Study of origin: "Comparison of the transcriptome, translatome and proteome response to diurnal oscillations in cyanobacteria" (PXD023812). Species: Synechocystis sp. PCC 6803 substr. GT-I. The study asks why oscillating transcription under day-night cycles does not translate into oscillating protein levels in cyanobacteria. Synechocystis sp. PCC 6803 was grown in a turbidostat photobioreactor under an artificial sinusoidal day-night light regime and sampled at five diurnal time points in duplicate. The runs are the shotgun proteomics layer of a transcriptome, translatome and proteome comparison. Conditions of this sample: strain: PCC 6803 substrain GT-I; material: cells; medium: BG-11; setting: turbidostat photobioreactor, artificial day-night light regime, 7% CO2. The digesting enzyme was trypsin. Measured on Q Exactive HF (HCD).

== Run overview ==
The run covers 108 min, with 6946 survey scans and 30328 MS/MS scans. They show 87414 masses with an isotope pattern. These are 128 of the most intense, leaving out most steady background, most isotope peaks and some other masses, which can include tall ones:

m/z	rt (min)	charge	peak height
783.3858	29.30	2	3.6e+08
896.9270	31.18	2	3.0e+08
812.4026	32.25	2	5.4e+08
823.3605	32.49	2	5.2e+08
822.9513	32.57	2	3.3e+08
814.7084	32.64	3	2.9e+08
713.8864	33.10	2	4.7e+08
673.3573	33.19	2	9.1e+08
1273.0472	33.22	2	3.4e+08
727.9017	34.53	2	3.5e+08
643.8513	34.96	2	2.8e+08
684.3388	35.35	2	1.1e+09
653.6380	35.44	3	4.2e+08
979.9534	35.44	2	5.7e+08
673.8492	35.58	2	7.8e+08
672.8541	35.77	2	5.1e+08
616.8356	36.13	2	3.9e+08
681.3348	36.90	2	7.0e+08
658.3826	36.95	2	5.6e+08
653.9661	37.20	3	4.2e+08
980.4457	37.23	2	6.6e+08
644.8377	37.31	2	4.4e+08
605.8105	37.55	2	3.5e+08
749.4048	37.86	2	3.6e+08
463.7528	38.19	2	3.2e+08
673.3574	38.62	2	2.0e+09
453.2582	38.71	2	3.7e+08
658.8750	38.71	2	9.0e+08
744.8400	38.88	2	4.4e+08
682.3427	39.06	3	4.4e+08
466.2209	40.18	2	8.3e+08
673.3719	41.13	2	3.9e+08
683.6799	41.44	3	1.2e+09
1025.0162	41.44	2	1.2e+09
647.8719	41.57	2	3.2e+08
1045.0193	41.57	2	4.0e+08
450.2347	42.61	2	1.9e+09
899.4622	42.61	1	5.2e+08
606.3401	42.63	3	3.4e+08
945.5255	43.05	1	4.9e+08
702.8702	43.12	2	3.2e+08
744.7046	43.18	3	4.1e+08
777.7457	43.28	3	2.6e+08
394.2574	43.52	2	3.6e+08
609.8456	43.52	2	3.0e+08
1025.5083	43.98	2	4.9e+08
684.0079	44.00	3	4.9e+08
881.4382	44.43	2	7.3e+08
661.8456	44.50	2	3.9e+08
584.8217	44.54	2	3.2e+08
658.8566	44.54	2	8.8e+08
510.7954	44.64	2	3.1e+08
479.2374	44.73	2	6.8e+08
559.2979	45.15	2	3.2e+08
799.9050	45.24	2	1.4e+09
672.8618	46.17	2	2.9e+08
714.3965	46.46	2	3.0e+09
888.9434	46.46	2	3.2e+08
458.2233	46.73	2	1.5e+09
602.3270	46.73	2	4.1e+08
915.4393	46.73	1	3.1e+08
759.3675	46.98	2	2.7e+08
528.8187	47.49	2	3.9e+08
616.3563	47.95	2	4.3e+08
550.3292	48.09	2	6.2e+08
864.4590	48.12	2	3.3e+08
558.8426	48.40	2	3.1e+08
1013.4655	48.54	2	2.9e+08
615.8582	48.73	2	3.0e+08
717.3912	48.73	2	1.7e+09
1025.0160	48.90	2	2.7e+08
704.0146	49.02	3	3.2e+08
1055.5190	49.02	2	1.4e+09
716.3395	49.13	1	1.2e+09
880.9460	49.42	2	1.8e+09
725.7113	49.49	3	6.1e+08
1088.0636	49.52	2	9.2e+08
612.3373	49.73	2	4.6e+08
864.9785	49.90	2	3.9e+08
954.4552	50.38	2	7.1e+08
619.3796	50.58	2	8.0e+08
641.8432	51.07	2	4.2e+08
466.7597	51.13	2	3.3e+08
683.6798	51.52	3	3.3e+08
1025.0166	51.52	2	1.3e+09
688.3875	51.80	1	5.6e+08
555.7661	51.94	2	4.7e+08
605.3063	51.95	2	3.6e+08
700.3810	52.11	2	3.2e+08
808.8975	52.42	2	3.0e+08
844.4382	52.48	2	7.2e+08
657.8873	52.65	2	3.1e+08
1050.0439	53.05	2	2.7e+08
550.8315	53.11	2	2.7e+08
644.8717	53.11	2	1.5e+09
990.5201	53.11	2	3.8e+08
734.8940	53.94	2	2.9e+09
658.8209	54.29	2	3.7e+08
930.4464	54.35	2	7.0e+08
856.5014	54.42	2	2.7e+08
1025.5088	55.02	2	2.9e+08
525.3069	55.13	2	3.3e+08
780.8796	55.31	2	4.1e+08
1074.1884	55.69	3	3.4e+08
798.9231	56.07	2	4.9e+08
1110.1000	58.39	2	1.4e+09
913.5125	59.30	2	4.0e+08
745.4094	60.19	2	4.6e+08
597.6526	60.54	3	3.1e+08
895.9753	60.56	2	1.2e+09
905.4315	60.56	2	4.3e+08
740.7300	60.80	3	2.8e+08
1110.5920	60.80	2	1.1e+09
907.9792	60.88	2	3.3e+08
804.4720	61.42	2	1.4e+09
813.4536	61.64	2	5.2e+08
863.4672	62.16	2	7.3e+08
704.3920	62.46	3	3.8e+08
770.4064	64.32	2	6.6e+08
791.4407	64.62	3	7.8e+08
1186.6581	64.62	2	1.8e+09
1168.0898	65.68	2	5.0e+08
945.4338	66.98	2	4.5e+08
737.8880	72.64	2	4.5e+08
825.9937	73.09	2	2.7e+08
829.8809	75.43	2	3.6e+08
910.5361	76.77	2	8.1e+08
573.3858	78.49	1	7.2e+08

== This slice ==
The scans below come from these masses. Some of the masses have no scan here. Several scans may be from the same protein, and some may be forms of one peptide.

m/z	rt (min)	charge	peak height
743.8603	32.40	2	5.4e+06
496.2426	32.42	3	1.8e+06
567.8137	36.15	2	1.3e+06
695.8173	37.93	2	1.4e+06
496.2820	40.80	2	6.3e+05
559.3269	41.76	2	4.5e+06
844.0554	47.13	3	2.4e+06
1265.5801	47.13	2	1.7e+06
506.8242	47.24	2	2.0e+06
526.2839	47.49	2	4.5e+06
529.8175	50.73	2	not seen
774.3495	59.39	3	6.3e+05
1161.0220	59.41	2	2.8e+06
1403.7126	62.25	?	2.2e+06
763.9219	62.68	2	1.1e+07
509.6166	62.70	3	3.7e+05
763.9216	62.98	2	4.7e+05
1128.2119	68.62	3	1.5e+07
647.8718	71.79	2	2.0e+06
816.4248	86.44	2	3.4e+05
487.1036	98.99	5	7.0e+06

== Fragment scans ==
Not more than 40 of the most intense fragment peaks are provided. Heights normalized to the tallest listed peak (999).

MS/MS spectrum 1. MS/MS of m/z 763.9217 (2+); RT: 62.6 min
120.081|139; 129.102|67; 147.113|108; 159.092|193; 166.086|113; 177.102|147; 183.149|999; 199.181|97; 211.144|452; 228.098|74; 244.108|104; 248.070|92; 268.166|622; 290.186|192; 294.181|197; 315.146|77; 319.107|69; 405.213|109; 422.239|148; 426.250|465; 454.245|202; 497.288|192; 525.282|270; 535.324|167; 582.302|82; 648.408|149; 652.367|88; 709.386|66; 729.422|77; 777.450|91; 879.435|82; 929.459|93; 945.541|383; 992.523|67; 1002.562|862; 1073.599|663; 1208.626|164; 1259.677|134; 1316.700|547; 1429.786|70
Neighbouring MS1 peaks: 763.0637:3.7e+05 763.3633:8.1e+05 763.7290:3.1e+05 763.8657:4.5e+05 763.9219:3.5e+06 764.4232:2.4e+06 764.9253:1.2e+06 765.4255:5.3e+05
Fragment ions: 147.113 [y1+ +K], 294.181 [y2+ +F], 422.239 [y3+ +Q], 535.324 [y4+ +L], 648.408 [y5+ +L], 777.450 [y6+ +E], 945.541 [y8+ +PA], 1002.562 [y9+ +G], 1073.599 [y10+ +A], 1259.677 [y11+ +W], 1316.700 [y12+ +G], 1429.786 [y13+ +L], 211.144 [b2+ +PL], 268.166 [b3+ +G], 454.245 [b4+ +W], 525.282 [b5+ +A], 582.302 [b6+ +G], 879.435 [b9+ +PAE], 992.523 [b10+ +L], 129.102 [y1-H2O+], 405.213 [y3-NH3+], 183.149 [a2+], 426.250 [a4+], 497.288 [a5+], 244.108 [internal GW], 315.146 [internal GWA], 652.367 [internal PAELLQ], 120.081 [immonium F], 159.092 [immonium W]
Sequence: PLGWAGPAELLQFK - 99%
Protein: Uncharacterized protein ssr3402 (ssr3402, P73836)

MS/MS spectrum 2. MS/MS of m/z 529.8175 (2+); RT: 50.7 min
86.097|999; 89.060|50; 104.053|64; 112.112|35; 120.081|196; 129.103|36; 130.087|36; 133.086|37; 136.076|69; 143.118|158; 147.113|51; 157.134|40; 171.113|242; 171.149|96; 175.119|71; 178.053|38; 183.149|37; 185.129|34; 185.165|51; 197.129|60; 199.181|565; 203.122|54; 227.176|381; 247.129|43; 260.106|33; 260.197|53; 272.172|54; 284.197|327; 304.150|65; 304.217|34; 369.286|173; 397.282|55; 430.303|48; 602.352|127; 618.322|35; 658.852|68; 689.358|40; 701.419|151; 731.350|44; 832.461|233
Fragment ions: 147.113 [y1+ +K], 260.197 [y2+ +L], 430.303 [y4+ +GI], 602.352 [y6+ +GD], 701.419 [y7+ +V], 832.461 [y8+ +M], 227.176 [b2+ +LL], 129.103 [y1-H2O+], 130.087 [y1-NH3+], 199.181 [a2+], 143.118 [internal GI-CO], 171.113 [internal GI], 284.197 [internal GIL], 86.097 [immonium L/I], 104.053 [immonium M]
Sequence: LLMVGDGILK - 99%
Protein: Slr1508 protein (slr1508, P73948)

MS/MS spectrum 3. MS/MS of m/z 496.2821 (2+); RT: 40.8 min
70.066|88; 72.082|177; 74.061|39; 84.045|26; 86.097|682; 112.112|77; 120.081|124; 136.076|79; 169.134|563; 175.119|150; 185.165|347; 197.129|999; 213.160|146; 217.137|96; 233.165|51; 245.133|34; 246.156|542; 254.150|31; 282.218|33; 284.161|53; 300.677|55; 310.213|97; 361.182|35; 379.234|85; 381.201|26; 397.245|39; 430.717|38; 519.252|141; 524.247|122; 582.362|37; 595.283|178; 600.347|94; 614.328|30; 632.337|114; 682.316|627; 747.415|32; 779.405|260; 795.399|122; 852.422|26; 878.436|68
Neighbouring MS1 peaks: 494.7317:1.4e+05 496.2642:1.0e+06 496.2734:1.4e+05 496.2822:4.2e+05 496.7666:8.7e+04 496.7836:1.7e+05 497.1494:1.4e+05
Fragment ions: 175.119 [y1+ +R], 519.252 [y4+ +TQD], 632.337 [y5+ +L], 779.405 [y6+ +F], 213.160 [b2+ +LV], 614.328 [y5-H2O+], 381.201 [y6-H2O++], 185.165 [a2+], 72.082 [immonium V], 74.061 [immonium T], 84.045 [immonium Q-NH3], 86.097 [immonium L/I], 120.081 [immonium F]
Sequence: LVFLTQDR - 99%
Protein: Penicillin-binding protein 1A (ponA, Q55683)

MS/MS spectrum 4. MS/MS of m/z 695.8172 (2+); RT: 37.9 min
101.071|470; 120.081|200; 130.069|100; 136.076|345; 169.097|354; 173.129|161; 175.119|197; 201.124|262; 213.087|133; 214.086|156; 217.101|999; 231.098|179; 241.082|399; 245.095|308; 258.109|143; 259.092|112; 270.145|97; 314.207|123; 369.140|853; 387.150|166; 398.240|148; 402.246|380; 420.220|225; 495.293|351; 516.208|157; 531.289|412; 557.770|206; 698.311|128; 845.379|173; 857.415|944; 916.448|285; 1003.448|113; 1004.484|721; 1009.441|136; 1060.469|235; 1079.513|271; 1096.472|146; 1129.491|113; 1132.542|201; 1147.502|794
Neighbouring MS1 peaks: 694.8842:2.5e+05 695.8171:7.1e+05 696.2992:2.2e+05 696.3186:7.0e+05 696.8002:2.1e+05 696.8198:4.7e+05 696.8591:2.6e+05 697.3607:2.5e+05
Fragment ions: 175.119 [y1+ +R], 402.246 [y4+ +GGI], 531.289 [y5+ +E], 857.415 [y7+ +YY], 1004.484 [y8+ +F], 1132.542 [y9+ +Q], 259.092 [b2+ +EE], 387.150 [b3+ +Q], 557.770 [y9-H2O++], 241.082 [b2-H2O+], 369.140 [b3-H2O+], 516.208 [b4-H2O+], 231.098 [a2+], 258.109 [internal EQ], 101.071 [immonium Q], 120.081 [immonium F], 136.076 [immonium Y]
Sequence: EEQFYYEGGIR - 99%
Protein: DNA gyrase subunit B (gyrB, P77966)

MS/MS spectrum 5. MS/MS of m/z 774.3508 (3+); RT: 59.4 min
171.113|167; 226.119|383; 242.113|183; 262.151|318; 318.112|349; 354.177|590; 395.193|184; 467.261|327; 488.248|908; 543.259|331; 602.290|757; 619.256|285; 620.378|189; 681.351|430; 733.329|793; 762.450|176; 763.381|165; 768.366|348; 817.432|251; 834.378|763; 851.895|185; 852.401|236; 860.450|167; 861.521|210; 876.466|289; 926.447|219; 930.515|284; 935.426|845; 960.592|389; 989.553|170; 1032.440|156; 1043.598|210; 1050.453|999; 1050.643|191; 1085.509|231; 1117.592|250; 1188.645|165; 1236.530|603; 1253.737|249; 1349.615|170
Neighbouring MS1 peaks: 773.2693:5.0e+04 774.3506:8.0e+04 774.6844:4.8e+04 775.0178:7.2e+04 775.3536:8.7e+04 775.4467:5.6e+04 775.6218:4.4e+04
Fragment ions: 262.151 [y2+ +SR], 488.248 [y4+ +PE], 602.290 [y5+ +N], 733.329 [y6+ +M], 834.378 [y7+ +T], 935.426 [y8+ +T], 1050.453 [y9+ +D], 1236.530 [y10+ +W], 1349.615 [y11+ +L], 851.895 [y14++ +PQQ], 171.113 [b2+ +GL], 619.256 [b6+], 1085.509 [b10+], 1032.440 [y9-H2O+], 226.119 [internal PQ], 318.112 [internal GEM], 354.177 [internal PQQ], 467.261 [internal PQQL], 543.259 [internal QLWD], 768.366 [internal PQQLWD], 852.401 [y14++ isotope]
Sequence: GLGEMMPQQLWDTTMNPESR - 99%
Protein: DNA gyrase subunit B (gyrB, P77966)

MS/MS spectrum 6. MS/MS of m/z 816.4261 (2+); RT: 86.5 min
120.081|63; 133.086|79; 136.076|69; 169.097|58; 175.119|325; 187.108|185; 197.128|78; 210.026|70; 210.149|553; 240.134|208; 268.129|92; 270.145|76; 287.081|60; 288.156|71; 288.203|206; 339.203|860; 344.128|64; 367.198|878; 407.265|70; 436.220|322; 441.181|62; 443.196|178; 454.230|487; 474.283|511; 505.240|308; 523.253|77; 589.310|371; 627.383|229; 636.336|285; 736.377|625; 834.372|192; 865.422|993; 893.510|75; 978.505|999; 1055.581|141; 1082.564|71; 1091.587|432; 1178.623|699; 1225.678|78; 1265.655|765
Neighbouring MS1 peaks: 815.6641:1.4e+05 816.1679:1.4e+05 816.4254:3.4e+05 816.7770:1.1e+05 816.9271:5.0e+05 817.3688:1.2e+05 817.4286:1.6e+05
Fragment ions: 175.119 [y1+ +R], 288.203 [y2+ +L], 474.283 [y3+ +W], 589.310 [y4+ +D], 736.377 [y5+ +F], 865.422 [y6+ +E], 978.505 [y7+ +L], 1091.587 [y8+ +L], 1178.623 [y9+ +S], 1265.655 [y10+ +S], 268.129 [b3+ +(pyro)-QGV], 367.198 [b4+ +V], 454.230 [b5+ +S], 436.220 [b5-H2O+], 523.253 [b6-H2O+], 636.336 [b7-H2O+], 240.134 [a3+], 339.203 [a4+], 169.097 [internal VS-H2O], 187.108 [internal VS], 270.145 [internal SSL-H2O], 288.156 [internal SSL], 120.081 [immonium F]
Sequence: (pyro)-QGVVSSLLEFDWLR - 99%
Protein: Sll0602 protein (sll0602, Q55726)

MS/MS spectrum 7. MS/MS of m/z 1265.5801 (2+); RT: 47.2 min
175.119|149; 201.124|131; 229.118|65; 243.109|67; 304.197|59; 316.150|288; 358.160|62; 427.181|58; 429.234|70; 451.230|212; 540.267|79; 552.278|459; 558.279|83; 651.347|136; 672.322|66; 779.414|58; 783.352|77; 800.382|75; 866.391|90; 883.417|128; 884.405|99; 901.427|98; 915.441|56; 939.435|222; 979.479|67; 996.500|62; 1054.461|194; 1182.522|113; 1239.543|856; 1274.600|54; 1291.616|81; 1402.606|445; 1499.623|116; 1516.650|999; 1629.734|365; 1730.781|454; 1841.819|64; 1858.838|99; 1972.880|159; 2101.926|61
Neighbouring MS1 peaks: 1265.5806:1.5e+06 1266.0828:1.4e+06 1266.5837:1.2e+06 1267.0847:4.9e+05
Fragment ions: 175.119 [y1+ +R], 451.230 [y3+ +FE], 552.278 [y4+ +T], 651.347 [y5+ +V], 939.435 [y7+ +C(cam)Q], 1054.461 [y8+ +D], 1182.522 [y9+ +Q], 1239.543 [y10+ +G], 1402.606 [y11+ +Y], 1516.650 [y12+ +N], 1629.734 [y13+ +I], 1730.781 [y14+ +T], 1858.838 [y15+ +Q], 1972.880 [y16+ +N], 2101.926 [y17+ +E], 201.124 [b2+ +SI], 316.150 [b3+ +D], 429.234 [b4+ +L], 558.279 [b5+ +E], 672.322 [b6+ +N], 800.382 [b7+ +Q], 901.427 [b8+ +T], 1291.616 [b11+ +INY], 1499.623 [y12-NH3+], 1841.819 [y15-NH3+], 540.267 [b5-H2O+], 783.352 [b7-NH3+], 883.417 [b8-H2O+], 884.405 [b8-NH3+], 996.500 [b9-H2O+], 1274.600 [b11-NH3+], 229.118 [internal ID], 243.109 [internal NQ], 358.160 [internal DLE]
Sequence: SIDLENQTINYGQDC(cam)QVTFER - 99%
Protein: Uncharacterized protein ssr3402 (ssr3402, P73836)

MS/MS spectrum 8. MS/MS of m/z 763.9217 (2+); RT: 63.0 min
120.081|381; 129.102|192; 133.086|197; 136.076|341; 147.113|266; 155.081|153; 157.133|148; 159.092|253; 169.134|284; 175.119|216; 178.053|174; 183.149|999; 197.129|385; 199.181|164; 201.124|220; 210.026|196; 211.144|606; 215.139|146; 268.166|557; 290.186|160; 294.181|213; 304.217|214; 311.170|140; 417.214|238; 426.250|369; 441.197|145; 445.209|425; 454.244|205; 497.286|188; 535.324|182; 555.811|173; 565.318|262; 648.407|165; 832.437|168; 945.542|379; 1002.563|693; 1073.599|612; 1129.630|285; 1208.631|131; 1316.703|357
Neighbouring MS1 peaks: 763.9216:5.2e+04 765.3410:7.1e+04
The same precursor as scan 1 and at about the same time. The peaks in common include that scan's y1+, y2+, y4+, y5+, y8+, y9+, y10+ and y12+.
Fragment ions: 147.113 [y1+ +K], 294.181 [y2+ +F], 535.324 [y4+ +LQ], 648.407 [y5+ +L], 945.542 [y8+ +PAE], 1002.563 [y9+ +G], 1073.599 [y10+ +A], 1316.703 [y12+ +GW], 211.144 [b2+ +PL], 268.166 [b3+ +G], 454.244 [b4+ +W], 129.102 [y1-H2O+], 183.149 [a2+], 426.250 [a4+], 155.081 [internal GP], 120.081 [immonium F], 159.092 [immonium W]
Sequence: PLGWAGPAELLQFK - 99%
Protein: Uncharacterized protein ssr3402 (ssr3402, P73836)

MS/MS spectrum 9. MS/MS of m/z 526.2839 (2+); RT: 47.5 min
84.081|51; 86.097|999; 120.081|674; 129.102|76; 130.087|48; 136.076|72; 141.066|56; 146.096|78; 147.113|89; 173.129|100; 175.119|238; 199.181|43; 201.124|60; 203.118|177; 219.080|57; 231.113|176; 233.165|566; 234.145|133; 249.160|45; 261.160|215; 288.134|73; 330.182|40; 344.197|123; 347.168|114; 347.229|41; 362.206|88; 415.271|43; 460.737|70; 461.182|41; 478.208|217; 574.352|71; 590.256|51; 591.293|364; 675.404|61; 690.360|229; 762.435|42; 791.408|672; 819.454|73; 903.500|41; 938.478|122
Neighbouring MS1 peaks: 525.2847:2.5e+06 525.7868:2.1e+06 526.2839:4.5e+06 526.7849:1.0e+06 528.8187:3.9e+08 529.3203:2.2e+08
Fragment ions: 175.119 [y1+ +R], 347.168 [y3+ +GD], 478.208 [y4+ +M], 591.293 [y5+ +L], 690.360 [y6+ +V], 791.408 [y7+ +T], 938.478 [y8+ +F], 261.160 [b2+ +IF], 362.206 [b3+ +T], 461.182 [y4-NH3+], 460.737 [y8-H2O++], 344.197 [b3-H2O+], 233.165 [a2+], 173.129 [internal TV-CO], 201.124 [internal TV], 86.097 [immonium L/I], 120.081 [immonium F]
Sequence: IFTVLMGDR - 99%
Protein: DNA gyrase subunit B (gyrB, P77966)

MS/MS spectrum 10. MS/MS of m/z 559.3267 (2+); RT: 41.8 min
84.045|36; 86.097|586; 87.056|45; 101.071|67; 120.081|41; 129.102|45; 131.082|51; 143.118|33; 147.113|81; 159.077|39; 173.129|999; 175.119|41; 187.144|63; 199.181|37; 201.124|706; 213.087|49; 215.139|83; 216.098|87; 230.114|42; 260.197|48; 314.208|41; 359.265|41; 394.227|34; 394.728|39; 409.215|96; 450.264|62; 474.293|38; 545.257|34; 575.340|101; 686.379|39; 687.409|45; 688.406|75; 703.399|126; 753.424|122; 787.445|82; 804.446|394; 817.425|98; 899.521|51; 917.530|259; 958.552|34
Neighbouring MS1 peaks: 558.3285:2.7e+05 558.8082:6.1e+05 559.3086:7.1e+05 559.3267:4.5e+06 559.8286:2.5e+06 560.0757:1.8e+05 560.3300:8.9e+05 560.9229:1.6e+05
Fragment ions: 147.113 [y1+ +K], 260.197 [y2+ +L], 359.265 [y3+ +V], 474.293 [y4+ +D], 575.340 [y5+ +T], 703.399 [y6+ +Q], 804.446 [y7+ +T], 917.530 [y8+ +L], 201.124 [b2+ +SL], 314.208 [b3+ +L], 129.102 [y1-H2O+], 686.379 [y6-NH3+], 899.521 [y8-H2O+], 450.264 [y8-H2O++], 173.129 [a2+], 187.144 [internal LT-CO], 215.139 [internal LT], 230.114 [internal TQ], 84.045 [immonium Q-NH3], 86.097 [immonium L/I], 101.071 [immonium Q]
Sequence: SLLTQTDVLK - 99%
Protein: Slr1648 protein (slr1648, P74370)

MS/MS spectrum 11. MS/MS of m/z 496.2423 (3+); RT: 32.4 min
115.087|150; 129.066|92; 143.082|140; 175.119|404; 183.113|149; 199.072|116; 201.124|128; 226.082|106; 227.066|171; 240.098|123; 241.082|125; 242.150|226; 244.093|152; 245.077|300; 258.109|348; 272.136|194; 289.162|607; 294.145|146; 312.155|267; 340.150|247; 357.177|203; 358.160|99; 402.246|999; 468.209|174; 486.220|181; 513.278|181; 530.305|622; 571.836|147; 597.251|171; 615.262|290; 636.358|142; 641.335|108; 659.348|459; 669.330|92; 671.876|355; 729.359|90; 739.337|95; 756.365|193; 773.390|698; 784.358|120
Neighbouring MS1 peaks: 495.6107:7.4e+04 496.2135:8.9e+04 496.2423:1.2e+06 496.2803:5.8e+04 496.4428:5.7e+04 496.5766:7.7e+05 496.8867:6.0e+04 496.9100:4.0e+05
Fragment ions: 175.119 [y1+ +R], 289.162 [y2+ +N], 402.246 [y3+ +L], 530.305 [y4+ +Q], 659.348 [y5+ +E], 773.390 [y6+ +N], 245.077 [b2+ +ED], 358.160 [b3+ +I], 486.220 [b4+ +Q], 615.262 [b5+ +E], 272.136 [y2-NH3+], 513.278 [y4-NH3+], 641.335 [y5-H2O+], 756.365 [y6-NH3+], 227.066 [b2-H2O+], 340.150 [b3-H2O+], 468.209 [b4-H2O+], 597.251 [b5-H2O+], 226.082 [internal NE-H2O], 240.098 [internal QE-H2O], 242.150 [internal IQ], 244.093 [internal NE], 258.109 [internal QE], 357.177 [internal DIQ]
Sequence: EDIQEVNEQLNR - 99%
Protein: Sll0602 protein (sll0602, Q55726)

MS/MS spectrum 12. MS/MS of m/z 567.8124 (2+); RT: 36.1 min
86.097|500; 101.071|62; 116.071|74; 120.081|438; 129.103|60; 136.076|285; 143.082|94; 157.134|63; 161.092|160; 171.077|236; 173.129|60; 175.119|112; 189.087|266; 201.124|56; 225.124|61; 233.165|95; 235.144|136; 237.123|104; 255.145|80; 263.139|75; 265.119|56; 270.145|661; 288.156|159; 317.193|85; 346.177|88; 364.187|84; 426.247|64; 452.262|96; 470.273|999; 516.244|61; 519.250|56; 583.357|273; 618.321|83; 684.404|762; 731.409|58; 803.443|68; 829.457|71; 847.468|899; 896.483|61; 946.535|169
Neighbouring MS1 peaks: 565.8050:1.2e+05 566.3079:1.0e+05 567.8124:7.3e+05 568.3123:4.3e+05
Fragment ions: 175.119 [y1+ +R], 470.273 [y4+ +PTP], 583.357 [y5+ +I], 684.404 [y6+ +T], 847.468 [y7+ +Y], 946.535 [y8+ +V], 189.087 [b2+ +ST], 288.156 [b3+ +V], 255.145 [y2-NH3+], 452.262 [y4-H2O+], 829.457 [y7-H2O+], 171.077 [b2-H2O+], 270.145 [b3-H2O+], 161.092 [a2+], 173.129 [internal TV-CO], 201.124 [internal TV], 235.144 [internal VY-CO], 237.123 [internal YT-CO], 263.139 [internal VY], 265.119 [internal YT], 346.177 [internal TVY-H2O], 364.187 [internal TVY], 86.097 [immonium L/I], 136.076 [immonium Y]
Sequence: STVYTIPTPR - 99%
Protein: Slr1508 protein (slr1508, P73948)

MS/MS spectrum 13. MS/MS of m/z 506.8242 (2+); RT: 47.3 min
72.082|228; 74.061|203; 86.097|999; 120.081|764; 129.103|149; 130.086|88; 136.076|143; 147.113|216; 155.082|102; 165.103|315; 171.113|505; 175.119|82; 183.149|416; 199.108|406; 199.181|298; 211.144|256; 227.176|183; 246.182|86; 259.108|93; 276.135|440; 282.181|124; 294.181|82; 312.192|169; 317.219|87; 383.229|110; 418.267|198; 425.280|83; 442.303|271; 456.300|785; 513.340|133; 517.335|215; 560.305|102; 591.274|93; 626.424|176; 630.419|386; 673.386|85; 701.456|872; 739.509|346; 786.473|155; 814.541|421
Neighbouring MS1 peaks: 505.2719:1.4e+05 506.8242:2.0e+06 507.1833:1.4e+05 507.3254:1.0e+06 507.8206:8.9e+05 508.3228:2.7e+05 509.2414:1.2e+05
Fragment ions: 147.113 [y1+ +K], 317.219 [y3+ +GL], 418.267 [y4+ +T], 517.335 [y5+ +V], 630.419 [y6+ +L], 701.456 [y7+ +A], 814.541 [y8+ +L], 456.300 [y9++ +P], 199.108 [b2+ +TP], 312.192 [b3+ +L], 383.229 [b4+ +A], 129.103 [y1-H2O+], 130.086 [y1-NH3+], 294.181 [b3-H2O+], 74.061 [a1+], 171.113 [a2+], 183.149 [internal PL-CO], 211.144 [internal PL], 282.181 [internal PLA], 72.082 [immonium V], 86.097 [immonium L/I]
Sequence: TPLALVTGLK - 99%
Protein: Penicillin-binding protein 1A (ponA, Q55683)

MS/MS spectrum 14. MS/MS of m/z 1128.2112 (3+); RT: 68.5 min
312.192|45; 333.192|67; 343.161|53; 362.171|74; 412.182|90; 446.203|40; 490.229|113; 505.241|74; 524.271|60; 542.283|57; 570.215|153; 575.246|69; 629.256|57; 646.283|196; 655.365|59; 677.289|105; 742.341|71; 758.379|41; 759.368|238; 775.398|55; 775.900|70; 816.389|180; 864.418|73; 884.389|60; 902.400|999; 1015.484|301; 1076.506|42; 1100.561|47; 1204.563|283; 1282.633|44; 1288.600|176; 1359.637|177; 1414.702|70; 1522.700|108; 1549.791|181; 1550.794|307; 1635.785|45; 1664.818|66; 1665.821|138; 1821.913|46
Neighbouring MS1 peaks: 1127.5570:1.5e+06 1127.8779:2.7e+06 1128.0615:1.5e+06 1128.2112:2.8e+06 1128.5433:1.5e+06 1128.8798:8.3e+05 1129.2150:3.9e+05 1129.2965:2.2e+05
Fragment ions: nothing assigned
Sequence: no peptide assigned

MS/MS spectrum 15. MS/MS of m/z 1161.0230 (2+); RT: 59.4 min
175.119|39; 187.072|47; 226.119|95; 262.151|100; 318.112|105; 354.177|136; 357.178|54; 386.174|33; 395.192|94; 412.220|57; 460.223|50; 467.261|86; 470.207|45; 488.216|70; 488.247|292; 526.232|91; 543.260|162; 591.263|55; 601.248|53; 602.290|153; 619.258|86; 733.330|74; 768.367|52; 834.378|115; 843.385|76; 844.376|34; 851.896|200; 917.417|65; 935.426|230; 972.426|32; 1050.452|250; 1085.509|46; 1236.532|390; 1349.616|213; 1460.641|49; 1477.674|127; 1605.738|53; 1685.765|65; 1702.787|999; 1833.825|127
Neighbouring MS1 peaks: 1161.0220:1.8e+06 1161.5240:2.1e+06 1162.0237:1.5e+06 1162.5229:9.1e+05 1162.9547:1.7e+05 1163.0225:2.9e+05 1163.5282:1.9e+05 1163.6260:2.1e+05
Same neutral mass as scan 5, in a different charge state and at about the same time. Shared peaks include scan 5's y5+, y6+, y7+, y8+, y9+, y10+, y11+ and y14++.
Fragment ions: 175.119 [y1+ +R], 262.151 [y2+ +S], 488.247 [y4+ +PE], 602.290 [y5+ +N], 733.330 [y6+ +M], 834.378 [y7+ +T], 935.426 [y8+ +T], 1050.452 [y9+ +D], 1236.532 [y10+ +W], 1349.616 [y11+ +L], 1477.674 [y12+ +Q], 1605.738 [y13+ +Q], 1702.787 [y14+ +P], 851.896 [y14++], 917.417 [y15++ +M], 357.178 [b4+], 488.216 [b5+ +M], 619.258 [b6+ +M], 844.376 [b8+ +PQ], 972.426 [b9+ +Q], 1085.509 [b10+ +L], 1460.641 [y12-NH3+], 1685.765 [y14-NH3+], 843.385 [y14-NH3++], 470.207 [b5-H2O+], 601.248 [b6-H2O+], 460.223 [a5+], 591.263 [a6+], 187.072 [internal GE], 226.119 [internal PQ], 318.112 [internal GEM], 354.177 [internal PQQ], 467.261 [internal PQQL], 543.260 [internal QLWD], 768.367 [internal PQQLWD]
Sequence: GLGEMMPQQLWDTTMNPESR - 99%
Protein: DNA gyrase subunit B (gyrB, P77966)

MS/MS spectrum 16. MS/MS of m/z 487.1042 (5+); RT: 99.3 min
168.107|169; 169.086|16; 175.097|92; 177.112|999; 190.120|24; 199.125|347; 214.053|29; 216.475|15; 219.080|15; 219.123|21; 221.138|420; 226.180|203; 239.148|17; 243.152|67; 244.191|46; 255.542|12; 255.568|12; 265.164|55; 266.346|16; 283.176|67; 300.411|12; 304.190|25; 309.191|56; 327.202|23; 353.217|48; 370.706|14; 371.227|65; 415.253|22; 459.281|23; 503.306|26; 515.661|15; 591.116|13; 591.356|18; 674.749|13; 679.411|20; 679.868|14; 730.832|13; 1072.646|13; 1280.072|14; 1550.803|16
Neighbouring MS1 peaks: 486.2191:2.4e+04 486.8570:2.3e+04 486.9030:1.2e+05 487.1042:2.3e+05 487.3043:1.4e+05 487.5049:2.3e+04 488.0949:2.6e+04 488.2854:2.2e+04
Fragment ions: nothing assigned
Sequence: no reliable match

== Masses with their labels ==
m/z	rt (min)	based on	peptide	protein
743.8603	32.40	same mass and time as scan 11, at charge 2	EDIQEVNEQLNR	Sll0602 protein (Q55726)
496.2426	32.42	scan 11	EDIQEVNEQLNR	Sll0602 protein (Q55726)
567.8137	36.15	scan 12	STVYTIPTPR	Slr1508 protein (P73948)
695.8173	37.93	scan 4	EEQFYYEGGIR	gyrB
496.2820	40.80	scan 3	LVFLTQDR	ponA
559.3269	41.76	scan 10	SLLTQTDVLK	Slr1648 protein (P74370)
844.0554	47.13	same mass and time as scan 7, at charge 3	SIDLENQTINYGQDC(cam)QVTFER	ssr3402
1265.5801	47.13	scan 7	SIDLENQTINYGQDC(cam)QVTFER	ssr3402
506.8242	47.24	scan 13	TPLALVTGLK	ponA
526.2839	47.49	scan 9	IFTVLMGDR	gyrB
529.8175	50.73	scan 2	LLMVGDGILK	Slr1508 protein (P73948)
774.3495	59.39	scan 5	GLGEMMPQQLWDTTMNPESR	gyrB
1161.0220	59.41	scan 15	GLGEMMPQQLWDTTMNPESR	gyrB
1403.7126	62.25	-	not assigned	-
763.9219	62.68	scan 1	PLGWAGPAELLQFK	ssr3402
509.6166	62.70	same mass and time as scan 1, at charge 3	PLGWAGPAELLQFK	ssr3402
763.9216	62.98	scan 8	PLGWAGPAELLQFK	ssr3402
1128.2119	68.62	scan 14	not assigned	-
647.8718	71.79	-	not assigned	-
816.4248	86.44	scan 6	(pyro)-QGVVSSLLEFDWLR	Sll0602 protein (Q55726)
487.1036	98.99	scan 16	not assigned	-

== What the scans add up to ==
- Scans 1, 7 and 8: 2 peptides of Uncharacterized protein ssr3402 (ssr3402, P73836). These scans cover residues 50-70 and 76-89 of its 96 residues.
- Scans 2 and 12: 2 peptides of Slr1508 protein (slr1508, P73948). These scans cover residues 63-72 and 230-239 of its 389 residues.
- Scans 3 and 13: 2 peptides of Penicillin-binding protein 1A (ponA, Q55683). These scans cover residues 161-170 and 309-316 of its 885 residues.
- Scans 4, 5, 9 and 15: 3 peptides of DNA gyrase subunit B (gyrB, P77966). These scans cover residues 218-228, 1013-1032 and 1048-1056 of its 1078 residues.
- Scans 6 and 11: 2 peptides of Sll0602 protein (sll0602, Q55726). These scans cover residues 166-179 and 346-357 of its 691 residues.